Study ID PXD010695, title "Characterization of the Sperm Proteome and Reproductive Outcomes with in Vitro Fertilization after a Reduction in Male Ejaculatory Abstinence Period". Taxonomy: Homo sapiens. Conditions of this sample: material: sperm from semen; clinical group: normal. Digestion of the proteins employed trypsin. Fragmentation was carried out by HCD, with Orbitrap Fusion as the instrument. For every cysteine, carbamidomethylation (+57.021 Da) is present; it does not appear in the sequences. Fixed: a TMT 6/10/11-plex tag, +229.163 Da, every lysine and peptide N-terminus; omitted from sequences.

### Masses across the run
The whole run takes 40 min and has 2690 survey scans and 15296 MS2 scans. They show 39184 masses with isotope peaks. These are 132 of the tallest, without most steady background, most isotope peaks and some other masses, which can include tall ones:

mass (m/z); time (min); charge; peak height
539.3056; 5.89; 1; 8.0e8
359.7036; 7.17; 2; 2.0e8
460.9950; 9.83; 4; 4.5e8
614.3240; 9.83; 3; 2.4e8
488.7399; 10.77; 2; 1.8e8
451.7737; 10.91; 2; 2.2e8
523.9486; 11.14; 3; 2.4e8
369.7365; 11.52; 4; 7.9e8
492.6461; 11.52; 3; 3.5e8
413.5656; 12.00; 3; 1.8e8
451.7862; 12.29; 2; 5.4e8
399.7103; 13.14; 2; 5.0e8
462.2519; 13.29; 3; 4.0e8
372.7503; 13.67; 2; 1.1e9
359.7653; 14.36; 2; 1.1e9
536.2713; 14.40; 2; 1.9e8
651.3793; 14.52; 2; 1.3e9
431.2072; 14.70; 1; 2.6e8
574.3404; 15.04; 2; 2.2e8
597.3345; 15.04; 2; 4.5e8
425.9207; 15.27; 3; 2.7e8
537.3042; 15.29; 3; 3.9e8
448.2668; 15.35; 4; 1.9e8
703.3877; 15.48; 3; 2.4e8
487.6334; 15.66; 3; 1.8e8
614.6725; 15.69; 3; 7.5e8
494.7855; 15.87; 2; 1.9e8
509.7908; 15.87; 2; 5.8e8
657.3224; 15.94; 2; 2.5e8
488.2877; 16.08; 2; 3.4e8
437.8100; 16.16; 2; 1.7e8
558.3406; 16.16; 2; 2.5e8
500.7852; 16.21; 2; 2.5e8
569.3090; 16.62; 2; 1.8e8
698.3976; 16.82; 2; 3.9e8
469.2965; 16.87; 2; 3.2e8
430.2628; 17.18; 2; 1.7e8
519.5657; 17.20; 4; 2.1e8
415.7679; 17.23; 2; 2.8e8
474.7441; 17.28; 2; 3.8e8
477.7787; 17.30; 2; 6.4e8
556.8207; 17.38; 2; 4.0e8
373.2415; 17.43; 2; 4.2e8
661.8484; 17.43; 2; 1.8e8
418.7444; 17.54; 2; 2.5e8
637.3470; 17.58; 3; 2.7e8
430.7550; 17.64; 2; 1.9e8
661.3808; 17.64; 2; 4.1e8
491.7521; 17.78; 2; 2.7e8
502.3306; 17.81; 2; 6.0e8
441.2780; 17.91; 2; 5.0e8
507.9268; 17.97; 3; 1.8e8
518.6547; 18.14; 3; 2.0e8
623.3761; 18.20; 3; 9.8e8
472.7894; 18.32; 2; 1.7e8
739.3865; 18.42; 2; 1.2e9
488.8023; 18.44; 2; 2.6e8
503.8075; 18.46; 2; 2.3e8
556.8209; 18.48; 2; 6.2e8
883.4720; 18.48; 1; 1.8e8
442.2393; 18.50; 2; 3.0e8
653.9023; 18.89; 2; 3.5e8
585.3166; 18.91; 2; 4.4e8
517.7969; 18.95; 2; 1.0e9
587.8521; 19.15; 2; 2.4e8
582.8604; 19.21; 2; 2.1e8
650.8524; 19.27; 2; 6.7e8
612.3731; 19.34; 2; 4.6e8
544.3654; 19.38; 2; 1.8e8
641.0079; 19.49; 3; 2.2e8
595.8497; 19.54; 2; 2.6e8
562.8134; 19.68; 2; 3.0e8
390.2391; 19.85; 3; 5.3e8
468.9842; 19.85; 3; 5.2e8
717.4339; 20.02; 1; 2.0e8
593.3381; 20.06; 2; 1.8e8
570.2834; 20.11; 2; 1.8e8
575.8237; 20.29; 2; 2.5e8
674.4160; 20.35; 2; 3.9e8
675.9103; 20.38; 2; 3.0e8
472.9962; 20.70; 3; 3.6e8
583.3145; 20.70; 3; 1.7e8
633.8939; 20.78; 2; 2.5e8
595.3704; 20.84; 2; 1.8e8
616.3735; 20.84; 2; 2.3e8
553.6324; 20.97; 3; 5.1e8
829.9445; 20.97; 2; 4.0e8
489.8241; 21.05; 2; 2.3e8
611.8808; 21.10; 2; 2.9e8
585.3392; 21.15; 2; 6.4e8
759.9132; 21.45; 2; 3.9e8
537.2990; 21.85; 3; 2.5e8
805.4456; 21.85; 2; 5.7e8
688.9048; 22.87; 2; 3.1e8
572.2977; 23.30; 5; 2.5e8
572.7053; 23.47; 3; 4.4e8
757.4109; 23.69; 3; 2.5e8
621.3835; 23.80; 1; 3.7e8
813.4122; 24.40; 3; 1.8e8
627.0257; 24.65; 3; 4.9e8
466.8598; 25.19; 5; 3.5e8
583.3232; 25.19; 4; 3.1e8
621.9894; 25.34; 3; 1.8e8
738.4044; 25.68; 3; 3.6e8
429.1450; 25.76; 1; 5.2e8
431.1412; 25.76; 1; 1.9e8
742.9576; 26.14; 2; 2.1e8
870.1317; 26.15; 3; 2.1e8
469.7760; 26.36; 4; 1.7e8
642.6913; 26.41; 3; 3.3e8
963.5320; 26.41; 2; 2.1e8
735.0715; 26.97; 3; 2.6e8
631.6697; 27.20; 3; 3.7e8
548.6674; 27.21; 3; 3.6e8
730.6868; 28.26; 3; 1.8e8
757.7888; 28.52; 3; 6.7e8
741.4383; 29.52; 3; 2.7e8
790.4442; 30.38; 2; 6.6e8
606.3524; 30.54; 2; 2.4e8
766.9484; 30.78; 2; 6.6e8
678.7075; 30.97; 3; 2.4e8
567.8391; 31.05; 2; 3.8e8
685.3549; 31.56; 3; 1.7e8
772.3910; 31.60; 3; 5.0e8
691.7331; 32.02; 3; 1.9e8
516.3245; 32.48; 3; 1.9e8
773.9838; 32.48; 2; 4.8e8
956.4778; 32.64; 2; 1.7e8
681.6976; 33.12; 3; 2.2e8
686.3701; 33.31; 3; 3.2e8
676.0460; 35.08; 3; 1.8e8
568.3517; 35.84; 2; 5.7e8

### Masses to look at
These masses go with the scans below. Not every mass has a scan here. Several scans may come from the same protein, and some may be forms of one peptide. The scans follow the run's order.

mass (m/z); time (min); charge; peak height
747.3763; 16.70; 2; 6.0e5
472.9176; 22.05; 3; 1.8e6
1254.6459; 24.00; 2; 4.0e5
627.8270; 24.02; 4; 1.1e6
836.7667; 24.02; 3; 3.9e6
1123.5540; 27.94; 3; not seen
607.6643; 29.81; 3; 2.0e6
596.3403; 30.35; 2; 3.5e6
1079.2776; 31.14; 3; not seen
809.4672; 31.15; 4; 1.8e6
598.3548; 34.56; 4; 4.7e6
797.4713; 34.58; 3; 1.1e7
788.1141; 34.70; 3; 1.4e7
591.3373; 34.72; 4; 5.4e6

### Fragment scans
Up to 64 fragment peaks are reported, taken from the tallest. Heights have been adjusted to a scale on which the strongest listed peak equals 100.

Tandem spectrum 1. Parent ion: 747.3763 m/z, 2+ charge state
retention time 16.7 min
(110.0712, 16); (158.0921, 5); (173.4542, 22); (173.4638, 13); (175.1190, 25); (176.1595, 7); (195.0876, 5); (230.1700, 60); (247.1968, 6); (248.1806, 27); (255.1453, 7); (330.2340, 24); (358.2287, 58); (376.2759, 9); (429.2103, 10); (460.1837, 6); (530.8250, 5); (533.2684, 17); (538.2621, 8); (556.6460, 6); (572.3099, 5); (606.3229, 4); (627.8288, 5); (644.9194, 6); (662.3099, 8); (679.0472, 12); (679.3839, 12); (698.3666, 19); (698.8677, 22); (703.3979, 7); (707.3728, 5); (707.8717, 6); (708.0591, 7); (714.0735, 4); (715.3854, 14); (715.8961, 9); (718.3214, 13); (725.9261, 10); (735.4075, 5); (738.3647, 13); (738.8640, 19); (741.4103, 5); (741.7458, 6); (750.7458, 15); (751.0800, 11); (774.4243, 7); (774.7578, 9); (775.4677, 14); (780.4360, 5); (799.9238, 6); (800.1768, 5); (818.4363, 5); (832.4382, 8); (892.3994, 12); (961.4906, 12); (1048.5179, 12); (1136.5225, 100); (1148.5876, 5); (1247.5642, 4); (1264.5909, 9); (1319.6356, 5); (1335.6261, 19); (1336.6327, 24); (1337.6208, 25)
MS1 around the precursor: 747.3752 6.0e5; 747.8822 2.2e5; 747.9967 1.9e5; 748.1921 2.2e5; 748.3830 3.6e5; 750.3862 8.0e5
Proposed sequence: QPFTEESPSSR (0.99)
Source protein: Centrosome-associated protein ALMS1 (ALMS1, Q8TCU4)
Annotation: 1136.5225 y(10), 230.1700 intact tag, 358.2287 b(1), 175.1190 y(1), 330.2340 a(1), 738.8640 p-NH3²⁺, 533.2684 y(5), 738.3647 p-H2O²⁺, 1048.5179 b(7), 961.4906 b(6), 892.3994 y(8), 429.2103 y(4)-NH3, 662.3099 y(6), 832.4382 b(5), 703.3979 b(4), 158.0921 y(1)-NH3, 1319.6356 b(10)

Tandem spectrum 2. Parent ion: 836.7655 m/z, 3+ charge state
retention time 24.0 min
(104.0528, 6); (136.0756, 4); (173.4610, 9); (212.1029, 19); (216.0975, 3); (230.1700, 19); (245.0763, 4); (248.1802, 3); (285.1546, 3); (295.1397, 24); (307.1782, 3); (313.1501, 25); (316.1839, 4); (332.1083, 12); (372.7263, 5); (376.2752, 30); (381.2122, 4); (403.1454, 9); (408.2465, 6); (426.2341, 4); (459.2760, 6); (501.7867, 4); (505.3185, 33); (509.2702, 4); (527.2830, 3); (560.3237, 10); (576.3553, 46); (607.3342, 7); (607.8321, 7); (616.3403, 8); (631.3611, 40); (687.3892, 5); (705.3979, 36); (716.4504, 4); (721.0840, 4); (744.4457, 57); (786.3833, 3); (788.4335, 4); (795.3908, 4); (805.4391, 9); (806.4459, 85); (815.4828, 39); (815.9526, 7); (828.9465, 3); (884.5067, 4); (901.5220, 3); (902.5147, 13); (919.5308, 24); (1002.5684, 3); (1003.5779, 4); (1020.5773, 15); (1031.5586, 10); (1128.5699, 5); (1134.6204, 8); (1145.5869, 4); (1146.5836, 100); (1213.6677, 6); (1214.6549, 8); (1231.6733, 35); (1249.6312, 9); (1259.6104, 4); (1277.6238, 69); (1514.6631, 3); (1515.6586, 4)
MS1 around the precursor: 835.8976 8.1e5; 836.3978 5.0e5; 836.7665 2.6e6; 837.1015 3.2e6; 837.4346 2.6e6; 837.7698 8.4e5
Proposed sequence: TQTAIASEDMPNTLTEAEK (0.99)
Source protein: Spectrin beta chain, non-erythrocytic 1 (SPTBN1, Q01082)
Annotation: 1146.5836 b(9), 806.4459 y(5), 1277.6238 b(10), 744.4457 b(5), 576.3553 y(3), 631.3611 b(4), 815.4828 b(6), 705.3979 y(4), 1231.6733 y(9), 505.3185 y(2), 376.2752 y(1), 313.1501 internal PNT, 295.1397 internal PNT-H2O, 919.5308 y(6), 212.1029 internal PN, 230.1700 intact tag, 1020.5773 y(7), 902.5147 b(7), 332.1083 internal SED, 560.3237 b(3), 1031.5586 b(8), 403.1454 internal ASED, 1249.6312 a(10), 616.3403 y(9)²⁺, 1214.6549 y(9)-NH3, 1134.6204 y(8), 607.8321 y(9)-NH3²⁺, 607.3342 y(9)-H2O²⁺, 1213.6677 y(9)-H2O, 104.0528 imm M, 459.2760 b(2), 1128.5699 b(9)-H2O, 687.3892 y(4)-H2O, 1259.6104 b(10)-H2O, 426.2341 internal PNTL, 788.4335 y(5)-H2O, 716.4504 a(5), 884.5067 b(7)-H2O, 1003.5779 y(7)-H2O M+1, 501.7867 y(7)-H2O²⁺, 316.1839 internal TLT, 245.0763 internal ED, 216.0975 internal NT, 527.2830 internal PNTLT, 901.5220 y(6)-H2O, 1002.5684 y(7)-H2O

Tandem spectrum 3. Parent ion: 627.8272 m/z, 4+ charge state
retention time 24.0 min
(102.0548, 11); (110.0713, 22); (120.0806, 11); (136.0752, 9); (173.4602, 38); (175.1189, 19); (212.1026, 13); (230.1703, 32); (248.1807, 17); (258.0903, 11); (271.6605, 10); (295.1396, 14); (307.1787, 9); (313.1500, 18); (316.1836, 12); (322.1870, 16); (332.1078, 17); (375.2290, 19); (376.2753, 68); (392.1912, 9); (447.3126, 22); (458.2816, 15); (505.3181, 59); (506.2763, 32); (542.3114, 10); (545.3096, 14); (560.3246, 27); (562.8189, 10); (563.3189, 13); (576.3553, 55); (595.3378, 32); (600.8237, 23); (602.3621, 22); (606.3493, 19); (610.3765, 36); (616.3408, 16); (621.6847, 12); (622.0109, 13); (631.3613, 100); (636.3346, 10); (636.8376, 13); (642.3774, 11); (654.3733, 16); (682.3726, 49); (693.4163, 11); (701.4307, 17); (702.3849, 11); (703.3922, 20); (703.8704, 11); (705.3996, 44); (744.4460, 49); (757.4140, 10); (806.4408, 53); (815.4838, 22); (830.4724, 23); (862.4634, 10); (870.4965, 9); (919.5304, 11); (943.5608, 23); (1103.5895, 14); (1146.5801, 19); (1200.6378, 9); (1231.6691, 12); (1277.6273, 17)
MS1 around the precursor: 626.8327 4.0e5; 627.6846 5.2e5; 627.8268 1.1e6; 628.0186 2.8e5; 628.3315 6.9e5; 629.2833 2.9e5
The same neutral mass as scan 2, in a different charge state and at about the same time. Shared peaks include that scan's y(1), y(2), y(3), y(4), y(5), y(6), y(9) and y(9)²⁺.
Proposed sequence: TQTAIASEDMPNTLTEAEK (0.99)
Source protein: Spectrin beta chain, non-erythrocytic 1 (SPTBN1, Q01082)
Annotation: 631.3613 b(4), 376.2753 y(1), 505.3181 y(2), 576.3553 y(3), 806.4408 y(5), 744.4460 b(5), 705.3996 y(4), 230.1703 intact tag, 560.3246 b(3), 815.4838 b(6), 1146.5801 b(9), 313.1500 internal PNT, 1277.6273 b(10), 332.1078 internal SED, 616.3408 y(9)²⁺, 295.1396 internal PNT-H2O, 212.1026 internal PN, 1231.6691 y(9), 919.5304 y(6), 102.0548 imm E, 542.3114 b(3)-H2O
Likely interfering peptide: LDSHPCLEVTAAALR, charge 3, m/z 628.01; its peaks: 175.1189 y(1), 458.2816 b(2), 545.3096 b(3), 602.3621 y(6), 682.3726 b(4), 701.4307 y(7), 830.4724 y(8), 943.5608 y(9), 1103.5895 y(10), 1200.6378 y(11)

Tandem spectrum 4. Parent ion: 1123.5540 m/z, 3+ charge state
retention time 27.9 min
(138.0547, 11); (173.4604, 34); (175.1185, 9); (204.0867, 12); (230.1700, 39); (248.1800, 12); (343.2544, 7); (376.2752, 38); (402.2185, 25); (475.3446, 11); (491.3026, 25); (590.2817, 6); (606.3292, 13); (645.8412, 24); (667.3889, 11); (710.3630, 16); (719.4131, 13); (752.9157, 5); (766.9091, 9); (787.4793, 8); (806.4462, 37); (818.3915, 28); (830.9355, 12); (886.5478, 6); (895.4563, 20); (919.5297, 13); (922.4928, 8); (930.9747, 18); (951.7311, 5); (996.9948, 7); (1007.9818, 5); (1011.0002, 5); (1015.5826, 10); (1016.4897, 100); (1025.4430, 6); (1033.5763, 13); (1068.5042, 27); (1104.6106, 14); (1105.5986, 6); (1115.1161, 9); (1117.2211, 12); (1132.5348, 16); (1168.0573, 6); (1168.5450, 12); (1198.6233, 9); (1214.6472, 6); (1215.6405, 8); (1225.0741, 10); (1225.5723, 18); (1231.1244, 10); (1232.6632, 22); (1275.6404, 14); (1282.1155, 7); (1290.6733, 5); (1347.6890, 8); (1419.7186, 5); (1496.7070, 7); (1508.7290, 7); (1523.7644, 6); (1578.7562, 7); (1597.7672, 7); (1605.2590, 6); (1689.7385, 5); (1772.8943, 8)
Proposed sequence: GDGMIDKDELQEACDQANLSLDDK at M+1 (0.99)
Source protein: EF-hand domain-containing family member B (EFHB, Q8N7U6)
Annotation: 230.1700 intact tag, 376.2752 y(1), 806.4462 y(5), 818.3915 b(6), 1068.5042 b(15)²⁺, 491.3026 y(2), 402.2185 b(2), 645.8412 b(8)²⁺, 1232.6632 y(9), 895.4563 b(12)²⁺, 1225.5723 b(18)²⁺ M+1, 930.9747 b(13)²⁺, 1132.5348 b(16)²⁺, 710.3630 b(9)²⁺, 1104.6106 y(8), 1275.6404 y(18)²⁺, 1033.5763 y(7), 919.5297 y(6), 606.3292 y(3), 719.4131 y(4), 1117.2211 p-H2O³⁺, 830.9355 b(11)²⁺, 1225.0741 b(18)²⁺, 766.9091 b(10)²⁺, 1215.6405 y(9)-NH3, 1347.6890 y(10), 1496.7070 b(23)²⁺, 1578.7562 y(12), 590.2817 b(4), 1214.6472 y(9)-H2O, 1168.0573 b(17)²⁺, 1290.6733 b(8), 1419.7186 b(9)

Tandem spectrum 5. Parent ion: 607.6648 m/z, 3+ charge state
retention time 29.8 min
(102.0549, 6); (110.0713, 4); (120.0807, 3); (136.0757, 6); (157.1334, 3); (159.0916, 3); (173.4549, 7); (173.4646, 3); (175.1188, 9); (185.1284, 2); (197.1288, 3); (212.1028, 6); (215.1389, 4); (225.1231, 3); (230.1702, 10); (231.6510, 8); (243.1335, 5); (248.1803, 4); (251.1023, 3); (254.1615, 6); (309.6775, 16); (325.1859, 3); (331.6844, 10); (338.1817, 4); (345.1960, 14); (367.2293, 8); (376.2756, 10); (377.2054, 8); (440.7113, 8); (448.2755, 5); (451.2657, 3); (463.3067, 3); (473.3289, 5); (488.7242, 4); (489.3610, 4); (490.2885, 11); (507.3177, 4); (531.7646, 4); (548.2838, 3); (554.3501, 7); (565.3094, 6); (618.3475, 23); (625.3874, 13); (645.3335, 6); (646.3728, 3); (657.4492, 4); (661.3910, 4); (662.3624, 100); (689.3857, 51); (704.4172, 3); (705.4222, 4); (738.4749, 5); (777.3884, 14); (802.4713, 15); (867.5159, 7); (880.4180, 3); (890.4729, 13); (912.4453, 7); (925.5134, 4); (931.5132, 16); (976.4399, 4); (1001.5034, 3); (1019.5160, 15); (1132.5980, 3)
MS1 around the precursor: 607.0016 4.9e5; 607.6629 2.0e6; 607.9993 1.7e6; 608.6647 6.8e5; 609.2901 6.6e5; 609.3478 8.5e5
Proposed sequence: M[Oxidation]IQALELDPNLYR (0.99)
Source protein: Myosin-14 (MYH14, Q7Z406)
Annotation: 662.3624 y(5), 689.3857 b(4), 618.3475 b(3), 931.5132 b(6), 1019.5160 y(8), 802.4713 b(5), 777.3884 y(6), 625.3874 b(4)-CH4SO, 890.4729 y(7), 490.2885 b(2), 331.6844 y(5)²⁺, 230.1702 intact tag, 175.1188 y(1), 377.2054 b(1), 867.5159 b(6)-CH4SO, 554.3501 b(3)-CH4SO, 136.0757 imm Y, 565.3094 y(4), 102.0549 imm E, 212.1028 internal PN, 645.3335 y(5)-NH3, 243.1335 internal LE, 738.4749 b(5)-CH4SO, 661.3910 a(4), 338.1817 y(2), 215.1389 internal LE-CO, 1132.5980 y(9), 451.2657 y(3), 1001.5034 y(8)-H2O, 157.1334 internal AL-CO, 325.1859 internal PNL, 225.1231 internal LE-H2O, 548.2838 y(4)-NH3, 185.1284 internal AL

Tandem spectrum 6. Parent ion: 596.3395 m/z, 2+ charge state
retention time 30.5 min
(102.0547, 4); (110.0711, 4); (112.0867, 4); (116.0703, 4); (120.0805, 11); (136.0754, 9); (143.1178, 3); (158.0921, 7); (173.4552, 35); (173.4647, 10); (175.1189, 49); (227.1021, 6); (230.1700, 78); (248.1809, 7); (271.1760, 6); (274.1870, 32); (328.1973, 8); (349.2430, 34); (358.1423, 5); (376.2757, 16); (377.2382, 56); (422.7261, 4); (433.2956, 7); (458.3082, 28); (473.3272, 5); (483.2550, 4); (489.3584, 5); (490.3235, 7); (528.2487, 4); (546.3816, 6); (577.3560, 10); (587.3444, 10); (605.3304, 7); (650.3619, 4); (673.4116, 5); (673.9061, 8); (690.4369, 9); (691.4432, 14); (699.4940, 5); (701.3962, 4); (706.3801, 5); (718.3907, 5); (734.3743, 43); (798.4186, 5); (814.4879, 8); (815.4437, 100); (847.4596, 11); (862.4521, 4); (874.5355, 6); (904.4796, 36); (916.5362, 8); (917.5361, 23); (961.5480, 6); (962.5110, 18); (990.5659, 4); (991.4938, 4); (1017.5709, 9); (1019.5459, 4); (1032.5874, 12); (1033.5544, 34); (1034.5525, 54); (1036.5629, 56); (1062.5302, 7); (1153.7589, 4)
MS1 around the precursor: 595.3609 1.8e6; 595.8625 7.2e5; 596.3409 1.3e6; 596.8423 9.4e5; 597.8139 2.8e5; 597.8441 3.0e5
Proposed sequence: FPMELGIR (0.99)
Source protein: EF-hand domain-containing family member B (EFHB, Q8N7U6)
Annotation: 815.4437 y(7), 230.1700 intact tag, 377.2382 b(1), 175.1189 y(1), 734.3743 b(4), 904.4796 b(6), 349.2430 a(1), 458.3082 y(4), 847.4596 b(5), 120.0805 imm F, 1017.5709 b(7), 328.1973 y(3)-NH3, 605.3304 b(3), 158.0921 y(1)-NH3, 271.1760 y(2)-NH3, 718.3907 y(6), 358.1423 internal PME, 706.3801 a(4), 798.4186 y(7)-NH3, 112.0867 imm R-NH3, 528.2487 internal PMELG, 102.0547 imm E

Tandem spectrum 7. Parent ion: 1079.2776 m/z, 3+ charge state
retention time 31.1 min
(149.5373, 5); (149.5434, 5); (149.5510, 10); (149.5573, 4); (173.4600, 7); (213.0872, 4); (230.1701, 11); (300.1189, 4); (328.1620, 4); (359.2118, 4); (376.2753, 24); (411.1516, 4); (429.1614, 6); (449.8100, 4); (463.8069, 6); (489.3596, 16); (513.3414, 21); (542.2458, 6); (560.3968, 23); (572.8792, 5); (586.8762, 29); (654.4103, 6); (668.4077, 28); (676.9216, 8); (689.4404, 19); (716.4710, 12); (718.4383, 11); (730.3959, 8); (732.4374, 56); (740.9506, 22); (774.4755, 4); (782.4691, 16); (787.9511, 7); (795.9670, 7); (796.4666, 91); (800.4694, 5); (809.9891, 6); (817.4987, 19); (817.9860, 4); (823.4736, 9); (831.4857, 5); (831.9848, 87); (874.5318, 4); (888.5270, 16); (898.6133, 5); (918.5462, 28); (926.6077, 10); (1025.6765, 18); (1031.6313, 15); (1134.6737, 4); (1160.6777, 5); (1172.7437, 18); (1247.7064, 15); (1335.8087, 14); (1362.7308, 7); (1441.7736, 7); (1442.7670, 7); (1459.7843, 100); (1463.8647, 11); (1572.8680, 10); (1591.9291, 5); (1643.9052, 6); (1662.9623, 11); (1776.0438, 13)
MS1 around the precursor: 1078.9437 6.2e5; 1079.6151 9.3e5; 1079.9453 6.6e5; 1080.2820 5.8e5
Proposed sequence: EKPIVFYQQALPDSELTQEALK at M+1 (0.99)
Source protein: Centrosome-associated protein ALMS1 (ALMS1, Q8TCU4)
Annotation: 1459.7843 y(11), 796.4666 b(9)²⁺, 831.9848 b(10)²⁺, 732.4374 b(8)²⁺, 586.8762 b(6)²⁺, 668.4077 b(7)²⁺, 918.5462 y(6), 376.2753 y(1), 560.3968 y(3), 513.3414 b(5)²⁺, 689.4404 y(4), 817.4987 y(5), 1025.6765 b(5), 1172.7437 b(6), 489.3596 y(2), 888.5270 b(11)²⁺, 1031.6313 y(7), 1247.7064 y(9), 1335.8087 b(7), 1776.0438 b(11), 716.4710 b(2), 1662.9623 b(10), 1463.8647 b(8), 230.1701 intact tag, 1572.8680 y(12), 926.6077 b(4), 823.4736 b(10)-NH3²⁺, 730.3959 y(11)²⁺, 1362.7308 y(10), 1442.7670 y(11)-NH3, 787.9511 b(9)-NH3²⁺, 1441.7736 y(11)-H2O, 463.8069 b(4)²⁺, 429.1614 internal PDSE, 1643.9052 y(13), 542.2458 internal PDSEL, 1591.9291 b(9), 1160.6777 y(8), 800.4694 y(5)-NH3, 898.6133 a(4), 300.1189 internal PDS, 359.2118 b(1), 213.0872 internal PD, 328.1620 internal QQA

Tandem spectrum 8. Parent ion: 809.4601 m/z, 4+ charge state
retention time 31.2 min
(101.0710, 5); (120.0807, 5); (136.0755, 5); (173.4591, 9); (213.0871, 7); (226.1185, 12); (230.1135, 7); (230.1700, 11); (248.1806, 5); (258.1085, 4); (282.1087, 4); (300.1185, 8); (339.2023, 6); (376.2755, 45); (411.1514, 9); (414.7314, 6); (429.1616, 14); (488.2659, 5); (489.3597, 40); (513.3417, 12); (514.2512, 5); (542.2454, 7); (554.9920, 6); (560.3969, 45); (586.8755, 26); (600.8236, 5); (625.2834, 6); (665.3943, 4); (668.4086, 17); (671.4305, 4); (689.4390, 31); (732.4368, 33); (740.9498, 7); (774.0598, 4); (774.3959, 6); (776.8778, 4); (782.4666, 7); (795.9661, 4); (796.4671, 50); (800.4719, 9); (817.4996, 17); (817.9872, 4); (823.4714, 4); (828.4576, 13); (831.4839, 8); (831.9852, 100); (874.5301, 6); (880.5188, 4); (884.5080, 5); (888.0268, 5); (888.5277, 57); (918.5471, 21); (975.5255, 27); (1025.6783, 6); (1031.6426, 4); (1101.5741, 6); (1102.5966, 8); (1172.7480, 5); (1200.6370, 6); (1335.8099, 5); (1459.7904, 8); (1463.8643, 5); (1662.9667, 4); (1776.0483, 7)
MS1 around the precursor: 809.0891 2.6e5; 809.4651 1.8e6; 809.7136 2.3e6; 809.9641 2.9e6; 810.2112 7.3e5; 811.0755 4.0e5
Proposed sequence: EKPIVFYQQALPDSELTQEALK (0.99)
Source protein: Centrosome-associated protein ALMS1 (ALMS1, Q8TCU4)
Annotation: 831.9852 b(10)²⁺, 888.5277 b(11)²⁺, 796.4671 b(9)²⁺, 376.2755 y(1), 560.3969 y(3), 489.3597 y(2), 732.4368 b(8)²⁺, 689.4390 y(4), 586.8755 b(6)²⁺, 918.5471 y(6), 668.4086 b(7)²⁺, 817.4996 y(5), 429.1616 internal PDSE, 513.3417 b(5)²⁺, 230.1700 intact tag, 800.4719 y(5)-NH3, 1102.5966 b(15)²⁺, 1459.7904 y(11), 300.1185 internal PDS, 542.2454 internal PDSEL, 1776.0483 b(11), 213.0871 internal PD, 230.1135 internal TQ, 1025.6783 b(5), 136.0755 imm Y, 1172.7480 b(6), 101.0710 imm Q, 120.0807 imm F, 1335.8099 b(7), 1463.8643 b(8), 823.4714 b(10)-NH3²⁺, 671.4305 y(4)-H2O, 1662.9667 b(10), 258.1085 internal QE, 282.1087 internal PDS-H2O

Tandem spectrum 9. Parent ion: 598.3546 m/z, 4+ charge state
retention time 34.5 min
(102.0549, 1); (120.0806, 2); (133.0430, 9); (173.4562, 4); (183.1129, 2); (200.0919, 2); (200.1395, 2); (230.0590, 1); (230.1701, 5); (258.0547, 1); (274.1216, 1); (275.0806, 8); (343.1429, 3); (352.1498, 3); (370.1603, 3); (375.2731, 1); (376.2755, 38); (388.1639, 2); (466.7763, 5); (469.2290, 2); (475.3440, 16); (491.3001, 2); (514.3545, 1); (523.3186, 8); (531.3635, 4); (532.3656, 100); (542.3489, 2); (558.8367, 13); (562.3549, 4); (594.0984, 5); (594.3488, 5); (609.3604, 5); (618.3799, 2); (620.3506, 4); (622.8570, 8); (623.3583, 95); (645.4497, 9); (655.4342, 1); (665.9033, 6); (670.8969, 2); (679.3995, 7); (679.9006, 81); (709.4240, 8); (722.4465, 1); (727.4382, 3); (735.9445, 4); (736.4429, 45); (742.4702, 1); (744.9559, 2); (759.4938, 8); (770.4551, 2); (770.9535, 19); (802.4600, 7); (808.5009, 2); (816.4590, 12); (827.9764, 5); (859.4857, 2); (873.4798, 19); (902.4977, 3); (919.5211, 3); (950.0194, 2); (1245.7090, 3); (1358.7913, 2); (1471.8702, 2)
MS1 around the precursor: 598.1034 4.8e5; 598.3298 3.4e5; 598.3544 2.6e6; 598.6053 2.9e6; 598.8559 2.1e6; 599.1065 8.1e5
Proposed sequence: SKEEIAEILCNIGVK (0.99)
Source protein: EF-hand domain-containing family member B (EFHB, Q8N7U6)
Annotation: 532.3656 y(3), 623.3583 b(7)²⁺, 679.9006 b(8)²⁺, 736.4429 b(9)²⁺, 376.2755 y(1), 873.4798 b(11)²⁺, 475.3440 y(2), 558.8367 b(6)²⁺, 816.4590 b(10)²⁺, 133.0430 imm C(cam), 645.4497 y(4), 523.3186 b(5)²⁺, 275.0806 internal CN, 759.4938 y(5), 594.3488 p-NH3⁴⁺ M+1, 230.1701 intact tag, 594.0984 p-NH3⁴⁺, 466.7763 b(4)²⁺, 1245.7090 b(7), 902.4977 y(6)-NH3, 919.5211 y(6), 727.4382 b(9)-H2O²⁺, 388.1639 internal LCN, 1358.7913 b(8), 670.8969 b(8)-H2O²⁺, 950.0194 b(13)-NH3²⁺, 1471.8702 b(9), 274.1216 internal LC, 742.4702 y(5)-NH3, 102.0549 imm E, 514.3545 y(3)-H2O

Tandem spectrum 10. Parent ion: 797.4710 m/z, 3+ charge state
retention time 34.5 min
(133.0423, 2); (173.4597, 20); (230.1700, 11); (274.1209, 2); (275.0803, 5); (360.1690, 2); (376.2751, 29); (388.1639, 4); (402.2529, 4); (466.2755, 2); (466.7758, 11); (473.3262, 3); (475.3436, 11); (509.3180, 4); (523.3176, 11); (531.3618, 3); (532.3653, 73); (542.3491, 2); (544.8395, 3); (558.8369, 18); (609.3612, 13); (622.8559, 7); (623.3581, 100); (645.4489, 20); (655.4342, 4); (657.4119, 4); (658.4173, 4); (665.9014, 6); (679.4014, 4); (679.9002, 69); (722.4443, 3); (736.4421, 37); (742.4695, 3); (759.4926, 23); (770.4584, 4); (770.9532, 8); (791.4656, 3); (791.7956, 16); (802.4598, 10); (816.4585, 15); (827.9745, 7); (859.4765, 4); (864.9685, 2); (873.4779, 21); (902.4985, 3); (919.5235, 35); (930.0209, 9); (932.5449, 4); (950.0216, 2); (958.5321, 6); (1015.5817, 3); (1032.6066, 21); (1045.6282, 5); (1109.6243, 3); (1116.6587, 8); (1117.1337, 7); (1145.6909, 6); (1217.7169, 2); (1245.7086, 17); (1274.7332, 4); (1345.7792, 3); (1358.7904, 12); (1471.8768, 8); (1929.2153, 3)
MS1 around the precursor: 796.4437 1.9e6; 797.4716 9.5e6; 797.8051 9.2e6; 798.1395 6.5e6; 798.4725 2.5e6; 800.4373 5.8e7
Same neutral mass as scan 9, in a different charge state and at about the same time. Recurring here: scan 9's b(10)²⁺, b(11)²⁺, y(1), y(2), y(3), y(4), y(5) and y(6).
Proposed sequence: SKEEIAEILCNIGVK (0.99)
Source protein: EF-hand domain-containing family member B (EFHB, Q8N7U6)
Annotation: 623.3581 b(7)²⁺, 532.3653 y(3), 679.9002 b(8)²⁺, 736.4421 b(9)²⁺, 919.5235 y(6), 376.2751 y(1), 759.4926 y(5), 1032.6066 y(7), 873.4779 b(11)²⁺, 645.4489 y(4), 558.8369 b(6)²⁺, 1245.7086 b(7), 791.7956 p-NH3³⁺, 816.4585 b(10)²⁺, 1358.7904 b(8), 475.3436 y(2), 230.1700 intact tag, 523.3176 b(5)²⁺, 466.7758 b(4)²⁺, 930.0209 b(12)²⁺, 1116.6587 b(6), 1471.8768 b(9), 1145.6909 y(8), 958.5321 b(13)²⁺, 275.0803 internal CN, 1045.6282 b(5), 1274.7332 y(9), 388.1639 internal LCN, 932.5449 b(4), 402.2529 b(3)²⁺, 1345.7792 y(10), 742.4695 y(5)-NH3, 791.4656 p-H2O³⁺, 902.4985 y(6)-NH3, 1015.5817 y(7)-NH3, 1217.7169 a(7), 864.9685 b(11)-NH3²⁺, 274.1209 internal LC, 950.0216 b(13)-NH3²⁺, 133.0423 imm C(cam)

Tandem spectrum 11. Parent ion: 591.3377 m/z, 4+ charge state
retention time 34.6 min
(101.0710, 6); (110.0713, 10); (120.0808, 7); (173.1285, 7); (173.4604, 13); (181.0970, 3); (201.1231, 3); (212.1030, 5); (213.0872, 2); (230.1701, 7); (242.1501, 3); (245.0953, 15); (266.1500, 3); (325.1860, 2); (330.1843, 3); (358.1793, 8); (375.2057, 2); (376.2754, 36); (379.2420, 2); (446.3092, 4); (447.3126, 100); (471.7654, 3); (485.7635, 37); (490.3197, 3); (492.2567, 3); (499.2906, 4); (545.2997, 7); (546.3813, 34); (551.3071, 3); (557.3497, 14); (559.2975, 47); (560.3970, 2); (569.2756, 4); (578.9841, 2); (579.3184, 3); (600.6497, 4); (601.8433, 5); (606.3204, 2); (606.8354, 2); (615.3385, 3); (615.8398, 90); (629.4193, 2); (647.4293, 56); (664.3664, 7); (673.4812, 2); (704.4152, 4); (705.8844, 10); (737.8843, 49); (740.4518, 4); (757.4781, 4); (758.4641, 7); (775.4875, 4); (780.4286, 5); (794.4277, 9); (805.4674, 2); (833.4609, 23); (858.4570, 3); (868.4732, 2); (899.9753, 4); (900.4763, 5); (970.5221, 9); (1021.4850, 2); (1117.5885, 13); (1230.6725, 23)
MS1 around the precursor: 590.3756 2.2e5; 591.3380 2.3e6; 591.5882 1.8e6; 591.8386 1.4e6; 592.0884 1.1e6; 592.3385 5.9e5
Proposed sequence: VLDFEHFLPM[Oxidation]LQTVAK (0.99)
Source protein: Myosin light polypeptide 6 (MYL6, P60660)
Annotation: 447.3126 y(2), 615.8398 b(8)²⁺, 647.4293 y(4), 737.8843 b(10)²⁺, 559.2975 b(7)²⁺, 485.7635 b(6)²⁺, 376.2754 y(1), 546.3813 y(3), 833.4609 b(5), 1230.6725 b(8), 245.0953 internal PM[Oxidation], 557.3497 b(3), 1117.5885 b(7), 110.0713 imm H, 970.5221 b(6), 794.4277 b(11)²⁺, 358.1793 internal LPM[Oxidation], 173.1285 internal TV-CO, 664.3664 b(9)²⁺, 758.4641 y(5)-NH3, 120.0808 imm F, 230.1701 intact tag, 101.0710 imm Q, 900.4763 b(13)-H2O²⁺ M+1, 704.4152 b(4), 899.9753 b(13)-H2O²⁺, 775.4875 y(5), 757.4781 y(5)-H2O, 242.1501 internal LQ, 858.4570 b(12)²⁺, 201.1231 internal TV, 379.2420 y(5)-H2O²⁺, 606.8354 b(8)-H2O²⁺, 805.4674 a(5), 629.4193 y(4)-H2O

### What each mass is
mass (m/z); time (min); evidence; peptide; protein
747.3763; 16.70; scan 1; QPFTEESPSSR; ALMS1
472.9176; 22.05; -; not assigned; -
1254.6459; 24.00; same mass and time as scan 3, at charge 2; TQTAIASEDMPNTLTEAEK; SPTBN1
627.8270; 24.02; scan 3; TQTAIASEDMPNTLTEAEK; SPTBN1
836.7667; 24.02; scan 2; TQTAIASEDMPNTLTEAEK; SPTBN1
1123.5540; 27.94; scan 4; GDGMIDKDELQEACDQANLSLDDK at M+1; EFHB
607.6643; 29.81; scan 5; M[Oxidation]IQALELDPNLYR; MYH14
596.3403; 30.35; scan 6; FPMELGIR; EFHB
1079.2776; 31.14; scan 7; EKPIVFYQQALPDSELTQEALK at M+1; ALMS1
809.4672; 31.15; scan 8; EKPIVFYQQALPDSELTQEALK; ALMS1
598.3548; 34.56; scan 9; SKEEIAEILCNIGVK; EFHB
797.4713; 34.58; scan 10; SKEEIAEILCNIGVK; EFHB
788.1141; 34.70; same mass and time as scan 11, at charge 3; VLDFEHFLPM[Oxidation]LQTVAK; MYL6
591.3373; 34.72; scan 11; VLDFEHFLPM[Oxidation]LQTVAK; MYL6

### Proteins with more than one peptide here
- Scans 1, 7 and 8: 2 peptides of Centrosome-associated protein ALMS1 (ALMS1, Q8TCU4). These scans cover residues 1716-1737 and 2320-2330 of its 4168 residues.
- Scans 4, 6, 9 and 10: 3 peptides of EF-hand domain-containing family member B (EFHB, Q8N7U6). These scans cover residues 26-33, 577-600 and 773-787 of its 833 residues.